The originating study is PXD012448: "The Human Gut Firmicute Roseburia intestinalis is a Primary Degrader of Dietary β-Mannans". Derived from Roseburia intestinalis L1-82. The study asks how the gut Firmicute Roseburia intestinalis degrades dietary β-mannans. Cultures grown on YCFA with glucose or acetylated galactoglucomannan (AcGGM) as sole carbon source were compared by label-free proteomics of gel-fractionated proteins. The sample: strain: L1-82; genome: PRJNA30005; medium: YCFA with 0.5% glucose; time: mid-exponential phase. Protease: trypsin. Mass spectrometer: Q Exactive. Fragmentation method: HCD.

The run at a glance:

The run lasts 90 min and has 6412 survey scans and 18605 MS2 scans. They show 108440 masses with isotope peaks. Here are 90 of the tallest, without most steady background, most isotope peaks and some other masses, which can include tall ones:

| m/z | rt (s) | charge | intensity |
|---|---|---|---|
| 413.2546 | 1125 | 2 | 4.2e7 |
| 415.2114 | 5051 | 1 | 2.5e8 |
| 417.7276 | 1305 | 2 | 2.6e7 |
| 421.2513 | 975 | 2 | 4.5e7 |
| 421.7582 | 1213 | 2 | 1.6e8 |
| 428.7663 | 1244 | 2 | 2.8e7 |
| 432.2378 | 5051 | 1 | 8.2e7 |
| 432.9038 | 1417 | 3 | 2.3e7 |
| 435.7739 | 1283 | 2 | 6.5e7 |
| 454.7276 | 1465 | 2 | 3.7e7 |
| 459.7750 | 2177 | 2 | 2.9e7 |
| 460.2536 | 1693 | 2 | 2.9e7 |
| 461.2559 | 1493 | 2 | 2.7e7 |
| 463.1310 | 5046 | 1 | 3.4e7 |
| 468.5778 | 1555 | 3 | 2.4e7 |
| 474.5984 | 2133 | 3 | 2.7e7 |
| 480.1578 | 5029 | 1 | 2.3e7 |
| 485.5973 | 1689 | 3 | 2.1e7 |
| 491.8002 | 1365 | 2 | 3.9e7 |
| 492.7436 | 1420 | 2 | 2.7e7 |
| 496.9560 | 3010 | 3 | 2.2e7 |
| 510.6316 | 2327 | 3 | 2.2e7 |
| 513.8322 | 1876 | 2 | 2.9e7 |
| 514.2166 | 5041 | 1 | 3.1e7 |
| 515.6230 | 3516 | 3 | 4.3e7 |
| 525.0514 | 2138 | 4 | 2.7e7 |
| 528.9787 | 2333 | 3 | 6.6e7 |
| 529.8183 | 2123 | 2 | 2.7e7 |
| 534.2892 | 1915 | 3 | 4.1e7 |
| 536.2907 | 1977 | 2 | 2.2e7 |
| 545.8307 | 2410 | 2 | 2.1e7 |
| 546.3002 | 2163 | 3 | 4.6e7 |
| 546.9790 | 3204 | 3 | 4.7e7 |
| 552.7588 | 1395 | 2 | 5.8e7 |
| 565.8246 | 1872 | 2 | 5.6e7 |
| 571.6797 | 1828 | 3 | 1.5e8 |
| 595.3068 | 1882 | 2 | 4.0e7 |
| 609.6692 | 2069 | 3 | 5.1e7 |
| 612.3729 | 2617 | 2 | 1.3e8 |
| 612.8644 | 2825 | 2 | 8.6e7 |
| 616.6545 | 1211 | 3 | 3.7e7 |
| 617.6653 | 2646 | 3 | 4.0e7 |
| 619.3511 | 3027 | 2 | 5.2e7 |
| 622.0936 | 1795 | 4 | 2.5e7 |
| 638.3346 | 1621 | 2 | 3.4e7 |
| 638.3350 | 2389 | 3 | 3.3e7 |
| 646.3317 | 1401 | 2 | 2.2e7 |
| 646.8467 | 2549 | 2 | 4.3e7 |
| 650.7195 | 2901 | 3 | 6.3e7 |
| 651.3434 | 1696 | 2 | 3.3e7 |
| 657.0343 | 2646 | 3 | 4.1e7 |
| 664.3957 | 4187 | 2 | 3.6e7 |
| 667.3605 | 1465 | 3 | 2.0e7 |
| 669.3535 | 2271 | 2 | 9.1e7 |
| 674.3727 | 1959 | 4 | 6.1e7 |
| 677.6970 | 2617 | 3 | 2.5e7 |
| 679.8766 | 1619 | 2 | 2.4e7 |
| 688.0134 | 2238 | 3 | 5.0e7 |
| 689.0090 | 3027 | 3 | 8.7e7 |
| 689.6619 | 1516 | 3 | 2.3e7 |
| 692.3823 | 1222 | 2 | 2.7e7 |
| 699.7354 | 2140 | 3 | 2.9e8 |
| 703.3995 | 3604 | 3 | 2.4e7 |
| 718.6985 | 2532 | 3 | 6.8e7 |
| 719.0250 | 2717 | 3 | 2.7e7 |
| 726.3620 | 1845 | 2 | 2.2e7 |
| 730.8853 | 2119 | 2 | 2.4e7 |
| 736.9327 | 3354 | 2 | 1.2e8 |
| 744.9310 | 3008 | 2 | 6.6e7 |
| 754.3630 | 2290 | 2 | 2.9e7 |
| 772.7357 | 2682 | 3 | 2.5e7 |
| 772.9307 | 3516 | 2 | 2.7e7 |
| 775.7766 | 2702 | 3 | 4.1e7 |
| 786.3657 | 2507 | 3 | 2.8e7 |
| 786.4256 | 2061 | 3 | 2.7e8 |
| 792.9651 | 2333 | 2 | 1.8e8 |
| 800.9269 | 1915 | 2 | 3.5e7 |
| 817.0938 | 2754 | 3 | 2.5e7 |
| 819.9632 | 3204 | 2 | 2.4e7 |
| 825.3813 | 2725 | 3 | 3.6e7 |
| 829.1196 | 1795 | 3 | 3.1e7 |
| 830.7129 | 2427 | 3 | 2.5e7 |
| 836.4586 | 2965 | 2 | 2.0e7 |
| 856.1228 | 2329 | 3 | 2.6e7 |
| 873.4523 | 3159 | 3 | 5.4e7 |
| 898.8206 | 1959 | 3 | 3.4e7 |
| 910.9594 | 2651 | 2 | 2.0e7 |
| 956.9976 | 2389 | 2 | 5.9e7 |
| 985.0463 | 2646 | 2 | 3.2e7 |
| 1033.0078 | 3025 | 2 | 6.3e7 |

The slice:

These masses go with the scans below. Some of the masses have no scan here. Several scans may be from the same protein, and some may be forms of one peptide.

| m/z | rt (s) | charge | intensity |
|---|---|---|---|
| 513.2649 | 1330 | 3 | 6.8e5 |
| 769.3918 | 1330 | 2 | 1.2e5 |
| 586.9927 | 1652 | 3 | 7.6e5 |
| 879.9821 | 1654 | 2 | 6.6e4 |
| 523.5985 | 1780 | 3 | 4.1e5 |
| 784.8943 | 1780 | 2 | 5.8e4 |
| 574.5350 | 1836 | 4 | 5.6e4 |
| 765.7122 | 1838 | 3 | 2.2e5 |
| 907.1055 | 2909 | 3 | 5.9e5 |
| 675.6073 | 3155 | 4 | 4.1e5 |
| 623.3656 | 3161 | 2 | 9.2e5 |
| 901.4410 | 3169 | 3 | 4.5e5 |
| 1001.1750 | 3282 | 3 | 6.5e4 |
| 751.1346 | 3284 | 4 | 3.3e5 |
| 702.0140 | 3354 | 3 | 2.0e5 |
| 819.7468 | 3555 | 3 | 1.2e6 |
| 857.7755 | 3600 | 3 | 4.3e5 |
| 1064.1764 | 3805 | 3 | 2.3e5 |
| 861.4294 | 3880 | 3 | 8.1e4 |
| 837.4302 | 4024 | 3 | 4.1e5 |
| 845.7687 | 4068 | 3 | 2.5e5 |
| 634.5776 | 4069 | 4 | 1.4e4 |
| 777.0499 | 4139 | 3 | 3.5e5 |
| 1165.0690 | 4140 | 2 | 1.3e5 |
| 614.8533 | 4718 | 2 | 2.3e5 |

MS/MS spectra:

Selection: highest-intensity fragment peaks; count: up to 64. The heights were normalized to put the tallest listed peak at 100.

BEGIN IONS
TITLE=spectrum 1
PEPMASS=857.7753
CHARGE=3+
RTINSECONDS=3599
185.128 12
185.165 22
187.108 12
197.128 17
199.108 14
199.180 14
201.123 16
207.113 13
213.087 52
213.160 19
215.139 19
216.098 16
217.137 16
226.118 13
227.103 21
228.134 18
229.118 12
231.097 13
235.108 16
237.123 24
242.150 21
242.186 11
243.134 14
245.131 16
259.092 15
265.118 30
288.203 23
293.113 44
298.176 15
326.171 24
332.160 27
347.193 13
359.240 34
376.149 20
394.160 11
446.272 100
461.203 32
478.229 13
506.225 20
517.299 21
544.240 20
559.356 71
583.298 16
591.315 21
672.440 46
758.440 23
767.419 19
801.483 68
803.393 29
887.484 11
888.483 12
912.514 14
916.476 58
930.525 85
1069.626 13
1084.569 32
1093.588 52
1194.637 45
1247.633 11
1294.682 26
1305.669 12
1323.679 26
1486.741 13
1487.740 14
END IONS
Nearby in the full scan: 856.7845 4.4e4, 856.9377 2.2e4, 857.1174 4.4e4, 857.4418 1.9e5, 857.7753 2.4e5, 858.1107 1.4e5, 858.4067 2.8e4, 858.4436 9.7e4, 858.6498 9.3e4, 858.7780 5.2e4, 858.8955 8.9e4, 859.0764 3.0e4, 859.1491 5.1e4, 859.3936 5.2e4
Candidate: IKADYPDIPAYETYEELLSAIR picked at isotope +1 - firm, 99%
Source protein: phosphoserine phosphatase (thrH, C7GD59)
Assigned peaks: internal AI 185.13, internal LS 201.12, internal AY-CO 207.11, internal PD 213.09, internal EL-CO 215.14, internal DI 229.12, internal ET 231.10, internal AY 235.11, internal TY-CO 237.12, b2 242.19, internal EL 243.13, internal EE 259.09, internal TY 265.12, y2 288.20, internal YE 293.11, internal PDI 326.17, internal PAY 332.16, y3 359.24, internal DYP 376.15, internal YET 394.16, y4 446.27, internal PAYE 461.20, internal KADY 478.23, y5 559.36, b5 591.32, y6 672.44, y7 801.48, b7 803.39, a8 888.48, y8-H2O 912.51, b8 916.48, y8 930.53, b10 1084.57, y9 1093.59, y10 1194.64, b11 1247.63, y11-H2O 1305.67, y11 1323.68, y12 1486.74, y12 M+1 1487.74

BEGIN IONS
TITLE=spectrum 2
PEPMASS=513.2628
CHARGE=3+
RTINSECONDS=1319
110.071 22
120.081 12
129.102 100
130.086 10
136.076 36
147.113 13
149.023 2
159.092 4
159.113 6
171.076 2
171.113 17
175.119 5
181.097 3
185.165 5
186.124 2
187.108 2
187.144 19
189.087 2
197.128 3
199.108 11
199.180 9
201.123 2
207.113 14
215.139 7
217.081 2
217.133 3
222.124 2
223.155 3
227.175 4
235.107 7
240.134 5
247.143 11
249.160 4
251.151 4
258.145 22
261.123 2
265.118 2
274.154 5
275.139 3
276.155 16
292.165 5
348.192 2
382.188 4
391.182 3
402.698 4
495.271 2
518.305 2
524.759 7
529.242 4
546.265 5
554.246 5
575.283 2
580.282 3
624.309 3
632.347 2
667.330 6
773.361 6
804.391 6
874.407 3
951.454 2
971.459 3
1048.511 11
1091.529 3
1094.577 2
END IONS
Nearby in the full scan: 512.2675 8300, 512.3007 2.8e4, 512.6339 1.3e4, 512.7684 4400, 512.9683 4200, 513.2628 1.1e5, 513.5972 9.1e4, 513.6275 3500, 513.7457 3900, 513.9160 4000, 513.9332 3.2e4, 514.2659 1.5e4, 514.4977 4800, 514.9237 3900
Candidate: KYPTPFHLYDEK - firm, 99%
Source protein: Diaminopimelate decarboxylase (lysA, A0AAQ2U997)
Assigned peaks: imm H 110.07, imm F 120.08, y1-H2O 129.10, y1-NH3 130.09, imm Y 136.08, y1 147.11, y2-H2O 258.15, b2-H2O 274.15, b2-NH3 275.14, y2 276.16, b2 292.17, internal PFH 382.19, y3 391.18, y6++ 402.70, internal PFHL 495.27, y8++ 524.76, internal HLYD 529.24, y4 554.25, y9++ 575.28, y5 667.33, internal PFHLYD 773.36, y6 804.39, y7 951.45, y8 1048.51

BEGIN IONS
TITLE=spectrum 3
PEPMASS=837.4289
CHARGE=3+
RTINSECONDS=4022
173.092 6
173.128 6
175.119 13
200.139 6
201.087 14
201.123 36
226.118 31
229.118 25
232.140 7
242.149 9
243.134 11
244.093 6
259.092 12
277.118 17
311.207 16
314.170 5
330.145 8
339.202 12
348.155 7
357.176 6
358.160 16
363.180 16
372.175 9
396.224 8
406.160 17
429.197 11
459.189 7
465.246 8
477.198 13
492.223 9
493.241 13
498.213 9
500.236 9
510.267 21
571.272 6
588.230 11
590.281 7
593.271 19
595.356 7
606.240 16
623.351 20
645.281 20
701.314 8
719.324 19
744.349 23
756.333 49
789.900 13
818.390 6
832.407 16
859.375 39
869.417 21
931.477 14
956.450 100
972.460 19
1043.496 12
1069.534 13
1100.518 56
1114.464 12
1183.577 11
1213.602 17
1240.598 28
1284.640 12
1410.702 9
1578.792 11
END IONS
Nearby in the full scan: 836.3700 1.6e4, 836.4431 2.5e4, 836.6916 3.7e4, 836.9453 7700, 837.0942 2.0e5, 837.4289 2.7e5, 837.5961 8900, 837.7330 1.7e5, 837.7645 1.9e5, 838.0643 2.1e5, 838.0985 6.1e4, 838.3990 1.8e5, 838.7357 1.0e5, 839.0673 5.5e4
Candidate: EAFEEILVPAGLGNISIYTEMGR picked at isotope +1 - firm, 99%
Source protein: Diaminopimelate decarboxylase (lysA, A0AAQ2U997)
Assigned peaks: a2 173.09, internal IS-CO 173.13, y1 175.12, b2 201.09, internal IS 201.12, internal PAG 226.12, y2 232.14, internal AGL 242.15, internal EI 243.13, internal EE 259.09, internal FE 277.12, b3-H2O 330.15, internal PAGL 339.20, b3 348.16, y3 363.18, internal EEI 372.18, internal PAGLG 396.22, internal FEE 406.16, b4-H2O 459.19, b4 477.20, y4 492.22, internal PAGLGN 510.27, b5-H2O 588.23, y5 593.27, b5 606.24, b6-H2O 701.31, b6 719.32, y6 756.33, y15++ 789.90, b7 832.41, y7 869.42, b8 931.48, y8 956.45, y9 1069.53, y10 1183.58, y11 1240.60, y13 1410.70, y15 1578.79

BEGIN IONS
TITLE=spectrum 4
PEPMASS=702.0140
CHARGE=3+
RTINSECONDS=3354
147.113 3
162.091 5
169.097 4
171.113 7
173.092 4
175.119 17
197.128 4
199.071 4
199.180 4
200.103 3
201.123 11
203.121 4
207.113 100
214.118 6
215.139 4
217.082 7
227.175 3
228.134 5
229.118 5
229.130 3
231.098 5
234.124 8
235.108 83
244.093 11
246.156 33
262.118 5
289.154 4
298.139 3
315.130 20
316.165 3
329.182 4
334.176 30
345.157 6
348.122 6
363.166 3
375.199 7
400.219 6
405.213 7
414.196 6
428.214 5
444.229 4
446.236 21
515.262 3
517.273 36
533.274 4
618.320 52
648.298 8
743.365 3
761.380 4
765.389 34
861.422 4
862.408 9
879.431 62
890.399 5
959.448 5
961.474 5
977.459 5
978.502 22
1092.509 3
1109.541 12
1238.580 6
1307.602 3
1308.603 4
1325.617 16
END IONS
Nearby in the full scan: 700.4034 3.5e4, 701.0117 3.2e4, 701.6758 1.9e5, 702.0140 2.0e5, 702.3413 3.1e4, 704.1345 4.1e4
Candidate: unassigned

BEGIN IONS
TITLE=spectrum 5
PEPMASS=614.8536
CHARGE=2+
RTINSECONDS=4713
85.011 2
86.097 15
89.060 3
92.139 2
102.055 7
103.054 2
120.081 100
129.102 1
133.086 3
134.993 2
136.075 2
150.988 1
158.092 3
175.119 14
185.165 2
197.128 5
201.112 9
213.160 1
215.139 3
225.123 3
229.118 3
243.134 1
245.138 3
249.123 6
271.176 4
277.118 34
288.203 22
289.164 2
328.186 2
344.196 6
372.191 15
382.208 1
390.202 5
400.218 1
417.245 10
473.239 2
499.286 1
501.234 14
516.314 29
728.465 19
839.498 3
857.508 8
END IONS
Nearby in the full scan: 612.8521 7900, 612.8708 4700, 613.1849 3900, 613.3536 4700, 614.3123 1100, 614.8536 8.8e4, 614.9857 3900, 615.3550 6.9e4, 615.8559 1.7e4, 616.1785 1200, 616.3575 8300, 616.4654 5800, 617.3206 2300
Candidate: (-17.03)-QLFELVVELR - firm, 99%
Source protein: Diaminopimelate decarboxylase (lysA, A0AAQ2U997)
Assigned peaks: imm L/I 86.10, imm E 102.06, imm F 120.08, y1-NH3 158.09, y1 175.12, internal LV-CO 185.17, a2 197.13, internal LV 213.16, internal EL-CO 215.14, b2 225.12, internal VE 229.12, internal EL 243.13, internal FE-CO 249.12, y2-NH3 271.18, internal FE 277.12, y2 288.20, internal VVE 328.19, a3 344.20, b3 372.19, internal LFE 390.20, y3-NH3 400.22, y3 417.25, a4 473.24, y4-NH3 499.29, b4 501.23, y4 516.31, y6 728.47, y7-H2O 839.50, y7 857.51

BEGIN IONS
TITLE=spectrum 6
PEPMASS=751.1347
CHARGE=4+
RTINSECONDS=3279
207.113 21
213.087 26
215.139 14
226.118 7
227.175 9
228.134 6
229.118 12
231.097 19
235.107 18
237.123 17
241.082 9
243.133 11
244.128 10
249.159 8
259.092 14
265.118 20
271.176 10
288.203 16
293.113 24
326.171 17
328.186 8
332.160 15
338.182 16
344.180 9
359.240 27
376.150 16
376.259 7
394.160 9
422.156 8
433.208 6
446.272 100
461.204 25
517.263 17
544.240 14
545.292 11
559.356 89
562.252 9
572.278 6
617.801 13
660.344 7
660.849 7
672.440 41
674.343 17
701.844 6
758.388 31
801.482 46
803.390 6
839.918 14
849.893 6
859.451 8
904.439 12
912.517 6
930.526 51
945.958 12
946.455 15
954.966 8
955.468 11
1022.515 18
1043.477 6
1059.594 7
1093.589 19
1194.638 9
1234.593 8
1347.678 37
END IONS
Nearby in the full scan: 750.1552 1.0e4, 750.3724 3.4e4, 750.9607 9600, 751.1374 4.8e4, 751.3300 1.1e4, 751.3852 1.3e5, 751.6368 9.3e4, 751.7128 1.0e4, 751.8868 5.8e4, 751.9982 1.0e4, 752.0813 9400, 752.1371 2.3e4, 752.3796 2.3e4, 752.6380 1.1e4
Candidate: STDKIKADYPDIPAYETYEELLSAIR - firm, 99%
Source protein: phosphoserine phosphatase (thrH, C7GD59)
Assigned peaks: internal AY-CO 207.11, internal PD 213.09, internal EL-CO 215.14, internal LL 227.18, internal DI 229.12, internal ET 231.10, internal AY 235.11, internal TY-CO 237.12, internal EE-H2O 241.08, internal EL 243.13, internal DK 244.13, internal EE 259.09, internal TY 265.12, y2-NH3 271.18, y2 288.20, internal YE 293.11, internal PDI 326.17, internal PAY 332.16, y3 359.24, internal DYP 376.15, internal YET 394.16, internal YEE 422.16, y4 446.27, internal PAYE 461.20, b5 545.29, y5 559.36, internal PAYET 562.25, b11++ 617.80, y6 672.44, b12++ 674.34, b14++ 758.39, y7 801.48, b15++ 839.92, b8 859.45, b16++ 904.44, y8-H2O 912.52, y8 930.53, b17-H2O++ 945.96, b17-NH3++ 946.46, b17++ 954.97, b17++ M+1 955.47, b9 1022.52, y9 1093.59, y10 1194.64, b11 1234.59, b12 1347.68

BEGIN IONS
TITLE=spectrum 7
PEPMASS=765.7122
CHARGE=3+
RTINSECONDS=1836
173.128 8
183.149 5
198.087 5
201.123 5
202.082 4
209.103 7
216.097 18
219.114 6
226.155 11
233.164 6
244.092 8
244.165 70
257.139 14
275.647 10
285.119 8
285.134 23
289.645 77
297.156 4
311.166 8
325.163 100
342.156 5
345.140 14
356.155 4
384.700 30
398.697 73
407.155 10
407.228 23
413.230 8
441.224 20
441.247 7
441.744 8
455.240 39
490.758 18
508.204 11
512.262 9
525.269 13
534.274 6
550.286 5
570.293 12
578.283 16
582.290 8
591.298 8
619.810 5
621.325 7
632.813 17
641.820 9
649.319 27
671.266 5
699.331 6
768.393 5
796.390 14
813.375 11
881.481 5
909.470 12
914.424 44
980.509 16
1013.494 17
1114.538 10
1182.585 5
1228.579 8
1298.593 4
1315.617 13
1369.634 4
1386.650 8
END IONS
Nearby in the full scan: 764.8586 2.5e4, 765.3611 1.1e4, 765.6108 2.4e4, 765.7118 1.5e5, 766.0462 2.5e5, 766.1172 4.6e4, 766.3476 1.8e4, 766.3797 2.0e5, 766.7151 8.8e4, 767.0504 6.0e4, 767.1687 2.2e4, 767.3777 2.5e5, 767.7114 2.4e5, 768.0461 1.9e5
Candidate: HFGVHAFLASNTVTNEYYPK - firm, 99%
Source protein: Diaminopimelate decarboxylase (lysA, A0AAQ2U997)
Assigned peaks: internal TV-CO 173.13, internal NT-H2O 198.09, internal TV 201.12, internal SN 202.08, internal HA 209.10, internal NT 216.10, internal AF 219.11, y2-H2O 226.16, internal NE 244.09, y2 244.17, a2 257.14, b2 285.13, b5++ 289.65, b6++ 325.16, b3 342.16, internal TNE 345.14, b7++ 398.70, internal NEY 407.16, y3 407.23, a4 413.23, b4 441.22, b8++ 455.24, b9++ 490.76, internal TNEY 508.20, b10-H2O++ 525.27, b10++ 534.27, a5 550.29, y4 570.29, b5 578.28, b11-H2O++ 582.29, b11++ 591.30, a6 621.33, b12-H2O++ 632.81, b12++ 641.82, b6 649.32, y5 699.33, a7 768.39, b7 796.39, y6 813.38, a8 881.48, b8 909.47, y7 914.42, b9 980.51, y8 1013.49, y9 1114.54, y10 1228.58, y11-NH3 1298.59, y11 1315.62, y12-NH3 1369.63, y12 1386.65

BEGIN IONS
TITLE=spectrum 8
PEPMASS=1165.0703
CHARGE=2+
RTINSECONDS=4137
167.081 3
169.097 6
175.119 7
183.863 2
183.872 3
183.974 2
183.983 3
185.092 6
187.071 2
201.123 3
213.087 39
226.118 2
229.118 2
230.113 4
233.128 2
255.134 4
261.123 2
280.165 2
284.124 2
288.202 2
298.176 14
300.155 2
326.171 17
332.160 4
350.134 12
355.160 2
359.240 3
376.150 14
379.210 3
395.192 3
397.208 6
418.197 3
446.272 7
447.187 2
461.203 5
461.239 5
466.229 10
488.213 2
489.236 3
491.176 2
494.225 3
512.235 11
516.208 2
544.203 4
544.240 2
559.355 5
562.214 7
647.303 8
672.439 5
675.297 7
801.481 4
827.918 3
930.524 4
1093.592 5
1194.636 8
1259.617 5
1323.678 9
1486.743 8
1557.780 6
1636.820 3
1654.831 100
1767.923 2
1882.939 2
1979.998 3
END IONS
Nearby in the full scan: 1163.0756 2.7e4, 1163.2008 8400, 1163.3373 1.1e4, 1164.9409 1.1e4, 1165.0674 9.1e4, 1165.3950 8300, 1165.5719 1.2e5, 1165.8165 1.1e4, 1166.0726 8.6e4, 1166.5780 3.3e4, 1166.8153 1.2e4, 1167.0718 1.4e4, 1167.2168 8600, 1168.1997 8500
Against scan 6, the neutral mass is about 672.38 Da lighter. The peaks in common include scan 6's y3, y4, y5, y6, y7, y8, y9 and y10. Moved by the same mass: that scan's b8 to 187.07 (b2 here), b9 to 350.13 (b3 here), b11 to 562.21 (b5 here), b12 to 675.30 (b6 here).
Candidate: ADYPDIPAYETYEELLSAIR - firm, 99%
Source protein: phosphoserine phosphatase (thrH, C7GD59)
Assigned peaks: internal PA 169.10, y1 175.12, internal PD-CO 185.09, b2 187.07, internal LS 201.12, internal PD 213.09, internal DI 229.12, internal YP-CO 233.13, internal YP 261.12, y2 288.20, internal PDI 326.17, internal PAY 332.16, b3 350.13, y3 359.24, internal DYP 376.15, internal DIPA 397.21, y4 446.27, b4 447.19, internal PAYE 461.20, internal YPDI 489.24, internal DYPD 491.18, b5-H2O 544.20, y5 559.36, b5 562.21, a6 647.30, y6 672.44, b6 675.30, y7 801.48, y14++ 827.92, y8 930.52, y9 1093.59, y10 1194.64, y11 1323.68, y12 1486.74, y13 1557.78, y14-H2O 1636.82, y14 1654.83, y15 1767.92, y16 1882.94, y17 1980.00

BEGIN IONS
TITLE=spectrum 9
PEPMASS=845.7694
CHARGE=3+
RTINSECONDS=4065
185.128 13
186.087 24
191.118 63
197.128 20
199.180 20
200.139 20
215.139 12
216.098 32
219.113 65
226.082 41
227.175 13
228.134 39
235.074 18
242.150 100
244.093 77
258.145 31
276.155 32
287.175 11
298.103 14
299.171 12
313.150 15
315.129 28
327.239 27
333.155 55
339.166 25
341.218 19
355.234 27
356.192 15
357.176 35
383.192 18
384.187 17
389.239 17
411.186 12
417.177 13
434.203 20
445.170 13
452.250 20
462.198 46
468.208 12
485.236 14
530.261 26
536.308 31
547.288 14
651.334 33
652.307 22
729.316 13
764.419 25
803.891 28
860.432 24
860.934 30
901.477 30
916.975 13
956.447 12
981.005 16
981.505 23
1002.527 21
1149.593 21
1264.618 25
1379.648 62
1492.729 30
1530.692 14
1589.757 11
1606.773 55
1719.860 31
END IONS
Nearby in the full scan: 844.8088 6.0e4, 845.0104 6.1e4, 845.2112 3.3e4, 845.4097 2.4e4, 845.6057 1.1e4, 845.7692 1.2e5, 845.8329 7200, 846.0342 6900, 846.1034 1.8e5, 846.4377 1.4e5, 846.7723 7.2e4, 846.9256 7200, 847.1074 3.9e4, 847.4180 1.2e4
Candidate: FANELGAIINLDDFTHIDFLEK - firm, 99%
Source protein: Diaminopimelate decarboxylase (lysA, A0AAQ2U997)
Assigned peaks: internal AI 185.13, internal AN 186.09, a2 191.12, internal II-CO 199.18, internal IN-CO 200.14, internal NE-CO 216.10, b2 219.11, internal NE-H2O 226.08, internal II 227.18, internal IN 228.13, internal LGA 242.15, internal NE 244.09, y2-H2O 258.15, y2 276.16, internal ANE 315.13, b3 333.16, internal NEL-H2O 339.17, internal IIN 341.22, internal LGAI 355.23, internal NEL 357.18, y3 389.24, a4 434.20, b4-NH3 445.17, b4 462.20, y4 536.31, y5 651.33, y6 764.42, y13++ 803.89, y14++ 860.43, y14++ M+1 860.93, y7 901.48, y15++ 916.98, y17++ 981.01, y17++ M+1 981.51, y8 1002.53, y9 1149.59, y10 1264.62, y11 1379.65, y12 1492.73, y13-NH3 1589.76, y13 1606.77, y14 1719.86

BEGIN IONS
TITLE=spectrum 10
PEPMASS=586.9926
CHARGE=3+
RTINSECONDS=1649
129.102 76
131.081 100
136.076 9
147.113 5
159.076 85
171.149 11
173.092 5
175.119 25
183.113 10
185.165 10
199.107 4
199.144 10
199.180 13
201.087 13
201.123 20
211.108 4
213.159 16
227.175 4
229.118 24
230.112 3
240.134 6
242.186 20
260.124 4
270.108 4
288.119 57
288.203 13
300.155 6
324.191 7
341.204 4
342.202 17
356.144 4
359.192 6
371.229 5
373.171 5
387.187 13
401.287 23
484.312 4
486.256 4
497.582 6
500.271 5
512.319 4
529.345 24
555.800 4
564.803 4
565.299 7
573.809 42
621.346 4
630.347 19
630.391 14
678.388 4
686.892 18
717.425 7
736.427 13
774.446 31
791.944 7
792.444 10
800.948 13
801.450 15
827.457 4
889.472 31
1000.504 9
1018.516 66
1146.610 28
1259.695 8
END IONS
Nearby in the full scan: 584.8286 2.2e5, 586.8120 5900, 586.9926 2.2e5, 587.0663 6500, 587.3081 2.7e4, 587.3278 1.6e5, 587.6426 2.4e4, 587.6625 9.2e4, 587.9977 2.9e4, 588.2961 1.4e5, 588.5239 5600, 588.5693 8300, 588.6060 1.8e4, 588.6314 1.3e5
Candidate: SAEVLLKEDGSTQLIR - firm, 99%
Source protein: Diaminopimelate decarboxylase (lysA, A0AAQ2U997)
Assigned peaks: a2 131.08, b2 159.08, internal AE-CO 173.09, y1 175.12, internal VL-CO 185.17, internal LL-CO 199.18, internal AE 201.09, internal EV-CO 201.12, internal EV-H2O 211.11, internal VL 213.16, internal LL 227.18, internal EV 229.12, internal TQ 230.11, internal LK 242.19, a3 260.12, b3-H2O 270.11, b3 288.12, y2 288.20, internal AEV 300.16, internal EVL-H2O 324.19, internal EVL 342.20, a4 359.19, b7++ 371.23, internal KED 373.17, b4 387.19, y3 401.29, internal LLKE 484.31, internal LKED 486.26, b5 500.27, y4-NH3 512.32, y4 529.35, y10-H2O++ 564.80, y10++ 573.81, y11-H2O++ 621.35, y11++ 630.35, y5 630.39, y12++ 686.89, y6 717.43, y13++ 736.43, y7 774.45, y14-H2O++ 791.94, y14-H2O++ M+1 792.44, y14++ 800.95, y14++ M+1 801.45, y15-H2O++ 827.46, y8 889.47, y9-H2O 1000.50, y9 1018.52, y10 1146.61, y11 1259.70

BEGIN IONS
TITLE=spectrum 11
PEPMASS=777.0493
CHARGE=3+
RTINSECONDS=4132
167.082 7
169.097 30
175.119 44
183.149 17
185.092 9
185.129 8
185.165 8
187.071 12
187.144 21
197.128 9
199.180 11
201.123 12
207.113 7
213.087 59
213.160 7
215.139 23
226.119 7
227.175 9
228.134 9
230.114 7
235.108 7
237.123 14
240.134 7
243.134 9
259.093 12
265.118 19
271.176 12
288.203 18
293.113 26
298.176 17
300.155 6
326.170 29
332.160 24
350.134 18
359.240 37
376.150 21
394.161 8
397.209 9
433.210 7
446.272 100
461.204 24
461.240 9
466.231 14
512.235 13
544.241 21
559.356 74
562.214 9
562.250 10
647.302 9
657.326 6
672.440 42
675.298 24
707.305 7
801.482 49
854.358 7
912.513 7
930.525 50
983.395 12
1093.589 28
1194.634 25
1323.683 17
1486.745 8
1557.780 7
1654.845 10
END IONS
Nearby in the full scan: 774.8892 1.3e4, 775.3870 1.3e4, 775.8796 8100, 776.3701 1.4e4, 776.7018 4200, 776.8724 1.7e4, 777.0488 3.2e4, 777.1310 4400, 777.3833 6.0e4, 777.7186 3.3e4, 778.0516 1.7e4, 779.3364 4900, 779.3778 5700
Same neutral mass as scan 8, at another charge and at about the same time. Shared peaks include that scan's y7, y8, y9, y10, y11, y12, y13 and y14.
Candidate: ADYPDIPAYETYEELLSAIR - firm, 99%
Source protein: phosphoserine phosphatase (thrH, C7GD59)
Assigned peaks: internal PA 169.10, y1 175.12, internal PD-CO 185.09, internal AI 185.13, b2 187.07, internal LL-CO 199.18, internal LS 201.12, internal AY-CO 207.11, internal PD 213.09, internal EL-CO 215.14, internal LL 227.18, internal AY 235.11, internal TY-CO 237.12, internal EL 243.13, internal EE 259.09, internal TY 265.12, y2-NH3 271.18, y2 288.20, internal YE 293.11, internal PDI 326.17, internal PAY 332.16, b3 350.13, y3 359.24, internal DYP 376.15, internal YET 394.16, internal DIPA 397.21, y4 446.27, internal PAYE 461.20, y5 559.36, b5 562.21, internal PAYET 562.25, a6 647.30, internal PDIPAY 657.33, y6 672.44, b6 675.30, y7 801.48, y8-H2O 912.51, y8 930.53, y9 1093.59, y10 1194.63, y11 1323.68, y12 1486.75, y13 1557.78, y14 1654.85

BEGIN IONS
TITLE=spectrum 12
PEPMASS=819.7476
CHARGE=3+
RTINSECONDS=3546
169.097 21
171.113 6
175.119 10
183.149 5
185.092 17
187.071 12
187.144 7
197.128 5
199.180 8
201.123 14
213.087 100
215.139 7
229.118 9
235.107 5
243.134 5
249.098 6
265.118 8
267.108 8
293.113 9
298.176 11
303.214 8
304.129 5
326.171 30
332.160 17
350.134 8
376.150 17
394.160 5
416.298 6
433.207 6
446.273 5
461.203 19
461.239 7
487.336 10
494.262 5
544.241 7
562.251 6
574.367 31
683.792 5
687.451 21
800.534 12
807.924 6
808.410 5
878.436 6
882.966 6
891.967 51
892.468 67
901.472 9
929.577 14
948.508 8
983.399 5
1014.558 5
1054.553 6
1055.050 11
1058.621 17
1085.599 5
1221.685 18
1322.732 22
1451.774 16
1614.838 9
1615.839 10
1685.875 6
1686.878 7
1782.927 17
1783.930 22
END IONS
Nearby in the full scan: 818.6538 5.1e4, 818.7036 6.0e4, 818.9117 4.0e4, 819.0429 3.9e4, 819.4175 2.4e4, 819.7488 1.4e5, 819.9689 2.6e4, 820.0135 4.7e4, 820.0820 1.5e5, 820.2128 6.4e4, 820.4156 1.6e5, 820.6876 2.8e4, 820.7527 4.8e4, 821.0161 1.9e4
Against scan 11, the neutral mass is about 128.09 Da heavier. Shared peaks include scan 11's b2 and b3. Moved by the same mass: that scan's y1 to 303.21 (y2 here), y2 to 416.30 (y3 here), y3 to 487.34 (y4 here), y4 to 574.37 (y5 here), y5 to 687.45 (y6 here).
Candidate: ADYPDIPAYETYEELLSAIRK - firm, 99%
Source protein: phosphoserine phosphatase (thrH, C7GD59)
Assigned peaks: b2 187.07, y2 303.21, internal PDI 326.17, internal PAY 332.16, b3 350.13, internal DYP 376.15, internal YET 394.16, y3 416.30, internal PAYE 461.20, y4 487.34, internal PDIPA 494.26, internal PAYET 562.25, y5 574.37, y6 687.45, y7 800.53, y13++ 807.92, y15-H2O++ 882.97, y15++ 891.97, y15++ M+1 892.47, y8 929.58, y16++ 948.51, y18++ 1054.55, y18++ M+1 1055.05, y9 1058.62, y10 1221.69, y11 1322.73, y12 1451.77, y13 1614.84, y13 M+1 1615.84, y14 1685.88, y14 M+1 1686.88, y15 1782.93, y15 M+1 1783.93

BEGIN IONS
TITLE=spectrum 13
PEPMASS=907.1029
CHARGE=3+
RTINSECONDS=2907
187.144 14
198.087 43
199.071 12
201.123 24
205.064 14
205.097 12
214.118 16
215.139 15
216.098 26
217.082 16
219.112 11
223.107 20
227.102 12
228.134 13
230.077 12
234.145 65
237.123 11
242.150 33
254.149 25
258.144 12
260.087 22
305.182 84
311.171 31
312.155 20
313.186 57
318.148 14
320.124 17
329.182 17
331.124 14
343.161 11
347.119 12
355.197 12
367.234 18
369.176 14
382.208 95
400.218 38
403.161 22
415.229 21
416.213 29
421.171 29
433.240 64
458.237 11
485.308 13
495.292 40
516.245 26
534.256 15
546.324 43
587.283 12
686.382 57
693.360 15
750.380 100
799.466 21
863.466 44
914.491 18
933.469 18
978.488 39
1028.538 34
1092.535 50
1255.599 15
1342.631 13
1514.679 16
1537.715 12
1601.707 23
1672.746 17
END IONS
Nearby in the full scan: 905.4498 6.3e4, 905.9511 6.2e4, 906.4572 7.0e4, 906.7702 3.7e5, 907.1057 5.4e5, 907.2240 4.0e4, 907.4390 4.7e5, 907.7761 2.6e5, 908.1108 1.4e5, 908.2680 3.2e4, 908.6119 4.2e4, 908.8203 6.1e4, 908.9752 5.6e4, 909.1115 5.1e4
Candidate: ALQSIGFDTIASGDSYNDLGM(+15.99)IQASK picked at isotope +1 - firm, 99%
Source protein: phosphoserine phosphatase (thrH, C7GD59)
Assigned peaks: internal TI-CO 187.14, internal QS-H2O 198.09, internal DT-H2O 199.07, internal SI 201.12, internal GM(+15.99) 205.06, internal GF 205.10, internal TI 215.14, internal QS 216.10, internal DT 217.08, internal ND 230.08, y2 234.15, internal LQ 242.15, internal SIG 258.14, internal SGD 260.09, y3 305.18, internal LQS-H2O 311.17, b3 313.19, internal LGM(+15.99) 318.15, internal GFD 320.12, internal LQS 329.18, internal ASGD 331.12, internal NDL 343.16, internal SGDS 347.12, b4-H2O 382.21, b4 400.22, y4-H2O 415.23, y4-NH3 416.21, internal GFDT 421.17, y4 433.24, b5-H2O 495.29, y5 546.32, y7-CH4SO 686.38, y6 693.36, y7 750.38, y8-CH4SO 799.47, y8 863.47, y9-CH4SO 914.49, b9 933.47, y9 978.49, b10-H2O 1028.54, y10 1092.54, y11 1255.60, y12 1342.63, y14 1514.68, y15-CH4SO 1537.72, y15 1601.71, y16 1672.75

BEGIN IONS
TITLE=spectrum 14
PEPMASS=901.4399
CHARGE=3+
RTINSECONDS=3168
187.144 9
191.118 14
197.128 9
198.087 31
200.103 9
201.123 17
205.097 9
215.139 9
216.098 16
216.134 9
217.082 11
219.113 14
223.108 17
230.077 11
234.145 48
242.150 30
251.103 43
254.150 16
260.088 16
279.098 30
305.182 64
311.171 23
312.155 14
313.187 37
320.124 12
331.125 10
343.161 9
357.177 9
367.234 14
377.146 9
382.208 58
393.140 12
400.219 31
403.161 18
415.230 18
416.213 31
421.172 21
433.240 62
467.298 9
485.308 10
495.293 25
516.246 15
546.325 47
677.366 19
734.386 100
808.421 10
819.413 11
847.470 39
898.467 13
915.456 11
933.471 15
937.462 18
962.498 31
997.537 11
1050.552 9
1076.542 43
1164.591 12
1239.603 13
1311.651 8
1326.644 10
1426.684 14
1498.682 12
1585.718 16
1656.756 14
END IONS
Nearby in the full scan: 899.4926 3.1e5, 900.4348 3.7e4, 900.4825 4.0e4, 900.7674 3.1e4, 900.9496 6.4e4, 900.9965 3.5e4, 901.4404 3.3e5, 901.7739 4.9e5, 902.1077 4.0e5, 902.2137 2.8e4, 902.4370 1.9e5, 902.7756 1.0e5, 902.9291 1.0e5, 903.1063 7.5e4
Candidate: ALQSIGFDTIASGDSYNDLGMIQASK - firm, 99%
Source protein: phosphoserine phosphatase (thrH, C7GD59)
Assigned peaks: internal TI-CO 187.14, internal TI-H2O 197.13, internal QS-H2O 198.09, internal QA 200.10, internal SI 201.12, internal GF 205.10, internal TI 215.14, internal QS 216.10, y2-H2O 216.13, internal DT 217.08, internal SY-CO 223.11, internal ND 230.08, y2 234.15, internal LQ 242.15, internal SY 251.10, internal SGD 260.09, y3 305.18, b3 313.19, internal GFD 320.12, internal ASGD 331.13, internal NDL 343.16, b4-H2O 382.21, internal YND 393.14, b4 400.22, y4-H2O 415.23, y4-NH3 416.21, internal GFDT 421.17, y4 433.24, b5-H2O 495.29, y5 546.33, y6 677.37, y7 734.39, y8 847.47, b9-H2O 915.46, b9 933.47, y9 962.50, y10 1076.54, y11 1239.60, y12 1326.64, y14 1498.68, y15 1585.72, y16 1656.76

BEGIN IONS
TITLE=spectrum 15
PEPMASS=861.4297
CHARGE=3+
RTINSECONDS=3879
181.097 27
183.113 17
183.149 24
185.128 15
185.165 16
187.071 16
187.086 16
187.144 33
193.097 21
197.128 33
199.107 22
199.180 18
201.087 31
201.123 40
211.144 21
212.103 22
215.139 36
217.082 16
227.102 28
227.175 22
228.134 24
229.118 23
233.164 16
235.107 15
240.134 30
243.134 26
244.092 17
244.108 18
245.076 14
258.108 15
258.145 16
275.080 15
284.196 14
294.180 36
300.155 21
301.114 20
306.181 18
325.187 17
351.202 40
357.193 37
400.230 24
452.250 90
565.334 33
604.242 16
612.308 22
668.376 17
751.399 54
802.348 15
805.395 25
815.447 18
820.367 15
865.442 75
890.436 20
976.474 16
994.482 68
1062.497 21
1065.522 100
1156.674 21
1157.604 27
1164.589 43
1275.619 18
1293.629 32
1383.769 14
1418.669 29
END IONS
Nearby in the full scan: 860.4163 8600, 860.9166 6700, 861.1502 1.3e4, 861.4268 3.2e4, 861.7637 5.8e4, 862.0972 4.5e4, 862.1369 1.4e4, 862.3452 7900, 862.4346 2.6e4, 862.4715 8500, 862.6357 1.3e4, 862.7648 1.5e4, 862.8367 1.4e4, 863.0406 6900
Candidate: LGWPTLFC(+57.02)NSLEVAENGEITGFK - firm, 99%
Source protein: phosphoserine phosphatase (thrH, C7GD59)
Assigned peaks: internal PT-H2O 181.10, internal SL-H2O 183.11, internal GE 187.07, internal TL-CO 187.14, internal TL-H2O 197.13, internal PT 199.11, internal AE 201.09, internal SL 201.12, internal TL 215.14, internal EV 229.12, internal LE 243.13, internal EN 244.09, internal GW 244.11, internal C(+57.02)N 275.08, y2 294.18, internal EVA 300.16, internal ENG 301.11, y3 351.20, b3 357.19, y4 452.25, y5 565.33, b6 668.38, y7 751.40, b7 815.45, y8 865.44, y9-H2O 976.47, y9 994.48, y10 1065.52, y11 1164.59, y12-H2O 1275.62, y12 1293.63, b12 1418.67

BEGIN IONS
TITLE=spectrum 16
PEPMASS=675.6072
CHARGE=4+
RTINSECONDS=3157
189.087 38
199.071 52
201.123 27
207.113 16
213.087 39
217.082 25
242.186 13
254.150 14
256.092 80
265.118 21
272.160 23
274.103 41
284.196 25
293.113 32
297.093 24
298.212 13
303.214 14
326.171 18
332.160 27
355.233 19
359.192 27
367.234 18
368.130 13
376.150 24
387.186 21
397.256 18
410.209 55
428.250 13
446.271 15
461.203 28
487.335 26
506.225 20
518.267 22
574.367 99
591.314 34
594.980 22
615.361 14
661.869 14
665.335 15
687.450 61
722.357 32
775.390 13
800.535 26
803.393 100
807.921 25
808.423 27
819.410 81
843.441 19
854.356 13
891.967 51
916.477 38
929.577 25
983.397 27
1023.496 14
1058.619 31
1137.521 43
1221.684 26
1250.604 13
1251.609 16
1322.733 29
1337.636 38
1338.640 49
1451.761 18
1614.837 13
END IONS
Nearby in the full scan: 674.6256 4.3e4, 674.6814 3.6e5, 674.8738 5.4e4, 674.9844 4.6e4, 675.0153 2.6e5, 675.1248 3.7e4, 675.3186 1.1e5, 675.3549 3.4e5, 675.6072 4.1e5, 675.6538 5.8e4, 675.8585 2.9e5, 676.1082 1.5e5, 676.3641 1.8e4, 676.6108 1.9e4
Candidate: IKADYPDIPAYETYEELLSAIRK picked at isotope +1 - firm, 99%
Source protein: phosphoserine phosphatase (thrH, C7GD59)
Assigned peaks: b2 242.19, internal LSA-H2O 254.15, internal LSA 272.16, y2 303.21, internal PDI 326.17, internal PAY 332.16, internal DYP 376.15, b4 428.25, internal PAYE 461.20, y4 487.34, y5 574.37, b5 591.31, y15+++ 594.98, y11++ 661.87, y6 687.45, y7 800.54, b7 803.39, y13++ 807.92, y13++ M+1 808.42, y14++ 843.44, y15++ 891.97, b8 916.48, y8 929.58, y9 1058.62, y10 1221.68, y11 1322.73, y12 1451.76, y13 1614.84

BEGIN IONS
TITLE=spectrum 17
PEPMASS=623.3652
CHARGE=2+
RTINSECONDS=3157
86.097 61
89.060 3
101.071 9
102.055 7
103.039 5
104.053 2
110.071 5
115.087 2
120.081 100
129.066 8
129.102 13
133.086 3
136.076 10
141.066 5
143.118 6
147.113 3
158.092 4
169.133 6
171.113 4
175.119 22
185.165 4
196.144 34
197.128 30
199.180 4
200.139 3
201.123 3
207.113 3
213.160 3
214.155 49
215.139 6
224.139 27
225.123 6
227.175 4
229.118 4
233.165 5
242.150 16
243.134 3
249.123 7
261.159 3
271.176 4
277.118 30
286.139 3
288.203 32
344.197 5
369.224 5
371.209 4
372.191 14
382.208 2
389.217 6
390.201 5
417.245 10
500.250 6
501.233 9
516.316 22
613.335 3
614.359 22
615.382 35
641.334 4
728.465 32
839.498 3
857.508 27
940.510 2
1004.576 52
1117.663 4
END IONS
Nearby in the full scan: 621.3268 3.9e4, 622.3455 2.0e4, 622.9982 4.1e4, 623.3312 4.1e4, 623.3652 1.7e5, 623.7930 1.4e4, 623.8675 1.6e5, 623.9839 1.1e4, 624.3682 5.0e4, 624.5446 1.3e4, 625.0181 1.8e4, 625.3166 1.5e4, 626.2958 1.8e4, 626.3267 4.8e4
Against scan 5, this peptide measures about 17.02 Da heavier. The peaks in common include scan 5's y1, y2, y3, y4, y6 and y7. Moved by the same mass: that scan's b2 to 242.15, b3 to 389.22.
Candidate: QLFELVVELR - firm, 99%
Source protein: Diaminopimelate decarboxylase (lysA, A0AAQ2U997)
Assigned peaks: imm L/I 86.10, a1 101.07, imm E 102.06, imm F 120.08, y1-NH3 158.09, y1 175.12, internal LV-CO 185.17, internal VE-CO 201.12, internal LV 213.16, a2 214.16, internal EL-CO 215.14, b2-H2O 224.14, b2-NH3 225.12, internal VE 229.12, internal LF-CO 233.17, b2 242.15, internal EL 243.13, internal FE-CO 249.12, internal LF 261.16, y2-NH3 271.18, internal FE 277.12, y2 288.20, b3-H2O 371.21, b3-NH3 372.19, b3 389.22, internal LFE 390.20, y3 417.25, b4-H2O 500.25, b4-NH3 501.23, y4 516.32, b5-H2O 613.34, precursor-H2O++ 614.36, y5 615.38, y6 728.47, y7-H2O 839.50, y7 857.51, b8-H2O 940.51, y8 1004.58, y9 1117.66

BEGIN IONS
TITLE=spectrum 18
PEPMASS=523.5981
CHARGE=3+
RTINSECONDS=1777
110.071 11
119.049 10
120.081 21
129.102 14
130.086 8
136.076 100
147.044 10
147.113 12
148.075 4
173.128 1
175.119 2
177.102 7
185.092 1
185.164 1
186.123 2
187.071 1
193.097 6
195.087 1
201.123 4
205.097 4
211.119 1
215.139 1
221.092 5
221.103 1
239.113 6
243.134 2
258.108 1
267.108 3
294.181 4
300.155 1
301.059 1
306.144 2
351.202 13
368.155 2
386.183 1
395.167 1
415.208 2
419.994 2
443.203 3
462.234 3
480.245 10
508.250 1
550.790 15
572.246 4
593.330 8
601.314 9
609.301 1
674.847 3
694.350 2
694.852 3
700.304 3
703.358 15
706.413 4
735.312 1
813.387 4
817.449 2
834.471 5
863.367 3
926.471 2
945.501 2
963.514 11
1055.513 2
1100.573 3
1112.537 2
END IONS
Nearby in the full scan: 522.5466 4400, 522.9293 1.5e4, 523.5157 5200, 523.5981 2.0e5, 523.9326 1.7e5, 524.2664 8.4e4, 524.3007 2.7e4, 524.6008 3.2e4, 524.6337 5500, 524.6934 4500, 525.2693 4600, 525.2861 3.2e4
Candidate: YGFTHEQIIEGFK - firm, 99%
Source protein: Diaminopimelate decarboxylase (lysA, A0AAQ2U997)
Assigned peaks: imm H 110.07, imm F 120.08, y1-H2O 129.10, y1-NH3 130.09, imm Y 136.08, y1 147.11, internal GF-CO 177.10, internal EG 187.07, a2 193.10, internal GF 205.10, internal TH-CO 211.12, internal IE-CO 215.14, b2 221.09, internal TH-H2O 221.10, internal TH 239.11, internal IE 243.13, internal EQ 258.11, internal HE 267.11, y2 294.18, internal IEG 300.16, internal GFT 306.14, y3 351.20, internal THE 368.16, internal FTH 386.18, internal HEQ 395.17, internal GFTH 443.20, y4-H2O 462.23, y4 480.25, internal HEQI 508.25, y9++ 550.79, y5 593.33, y10++ 601.31, y11++ 674.85, y12-H2O++ 694.35, y12-NH3++ 694.85, y12++ 703.36, y6 706.41, b6 735.31, y7-NH3 817.45, y7 834.47, b7 863.37, y8-H2O 945.50, y8 963.51, y9 1100.57

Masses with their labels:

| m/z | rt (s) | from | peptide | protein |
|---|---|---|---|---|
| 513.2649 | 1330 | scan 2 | KYPTPFHLYDEK | lysA |
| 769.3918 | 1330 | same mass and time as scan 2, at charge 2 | KYPTPFHLYDEK | lysA |
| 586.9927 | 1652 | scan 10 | SAEVLLKEDGSTQLIR | lysA |
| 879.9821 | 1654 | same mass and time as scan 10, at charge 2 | SAEVLLKEDGSTQLIR | lysA |
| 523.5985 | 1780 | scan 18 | YGFTHEQIIEGFK | lysA |
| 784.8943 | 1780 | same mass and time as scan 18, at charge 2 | YGFTHEQIIEGFK | lysA |
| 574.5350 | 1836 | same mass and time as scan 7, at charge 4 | HFGVHAFLASNTVTNEYYPK | lysA |
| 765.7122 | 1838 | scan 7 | HFGVHAFLASNTVTNEYYPK | lysA |
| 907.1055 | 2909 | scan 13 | ALQSIGFDTIASGDSYNDLGM(+15.99)IQASK picked at isotope +1 | thrH |
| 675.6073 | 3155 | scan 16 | IKADYPDIPAYETYEELLSAIRK picked at isotope +1 | thrH |
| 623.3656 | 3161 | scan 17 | QLFELVVELR | lysA |
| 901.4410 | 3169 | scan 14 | ALQSIGFDTIASGDSYNDLGMIQASK | thrH |
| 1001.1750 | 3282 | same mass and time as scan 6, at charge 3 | STDKIKADYPDIPAYETYEELLSAIR | thrH |
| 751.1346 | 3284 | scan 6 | STDKIKADYPDIPAYETYEELLSAIR | thrH |
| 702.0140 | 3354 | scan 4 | unassigned | - |
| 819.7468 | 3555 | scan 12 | ADYPDIPAYETYEELLSAIRK | thrH |
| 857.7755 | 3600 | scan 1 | IKADYPDIPAYETYEELLSAIR picked at isotope +1 | thrH |
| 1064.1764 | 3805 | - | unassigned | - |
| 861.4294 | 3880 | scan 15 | LGWPTLFC(+57.02)NSLEVAENGEITGFK | thrH |
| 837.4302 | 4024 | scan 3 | EAFEEILVPAGLGNISIYTEMGR picked at isotope +1 | lysA |
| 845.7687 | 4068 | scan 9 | FANELGAIINLDDFTHIDFLEK | lysA |
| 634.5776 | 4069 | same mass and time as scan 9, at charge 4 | FANELGAIINLDDFTHIDFLEK | lysA |
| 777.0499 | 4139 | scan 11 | ADYPDIPAYETYEELLSAIR | thrH |
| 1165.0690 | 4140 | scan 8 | ADYPDIPAYETYEELLSAIR | thrH |
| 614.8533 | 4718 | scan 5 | (-17.03)-QLFELVVELR | lysA |

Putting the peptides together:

- Scans 1, 6, 8, 11, 12, 13, 14, 15 and 16: 7 peptides of phosphoserine phosphatase (thrH, C7GD59). These scans cover residues 104-126, 139-164 and 171-197 of its 201 residues.
- Scans 2, 3, 5, 7, 9, 10, 17 and 18: 7 peptides of Diaminopimelate decarboxylase (lysA, A0AAQ2U997). These scans cover residues 18-29, 108-129, 163-175, 184-203, 207-216, 254-276 and 385-400 of its 427 residues.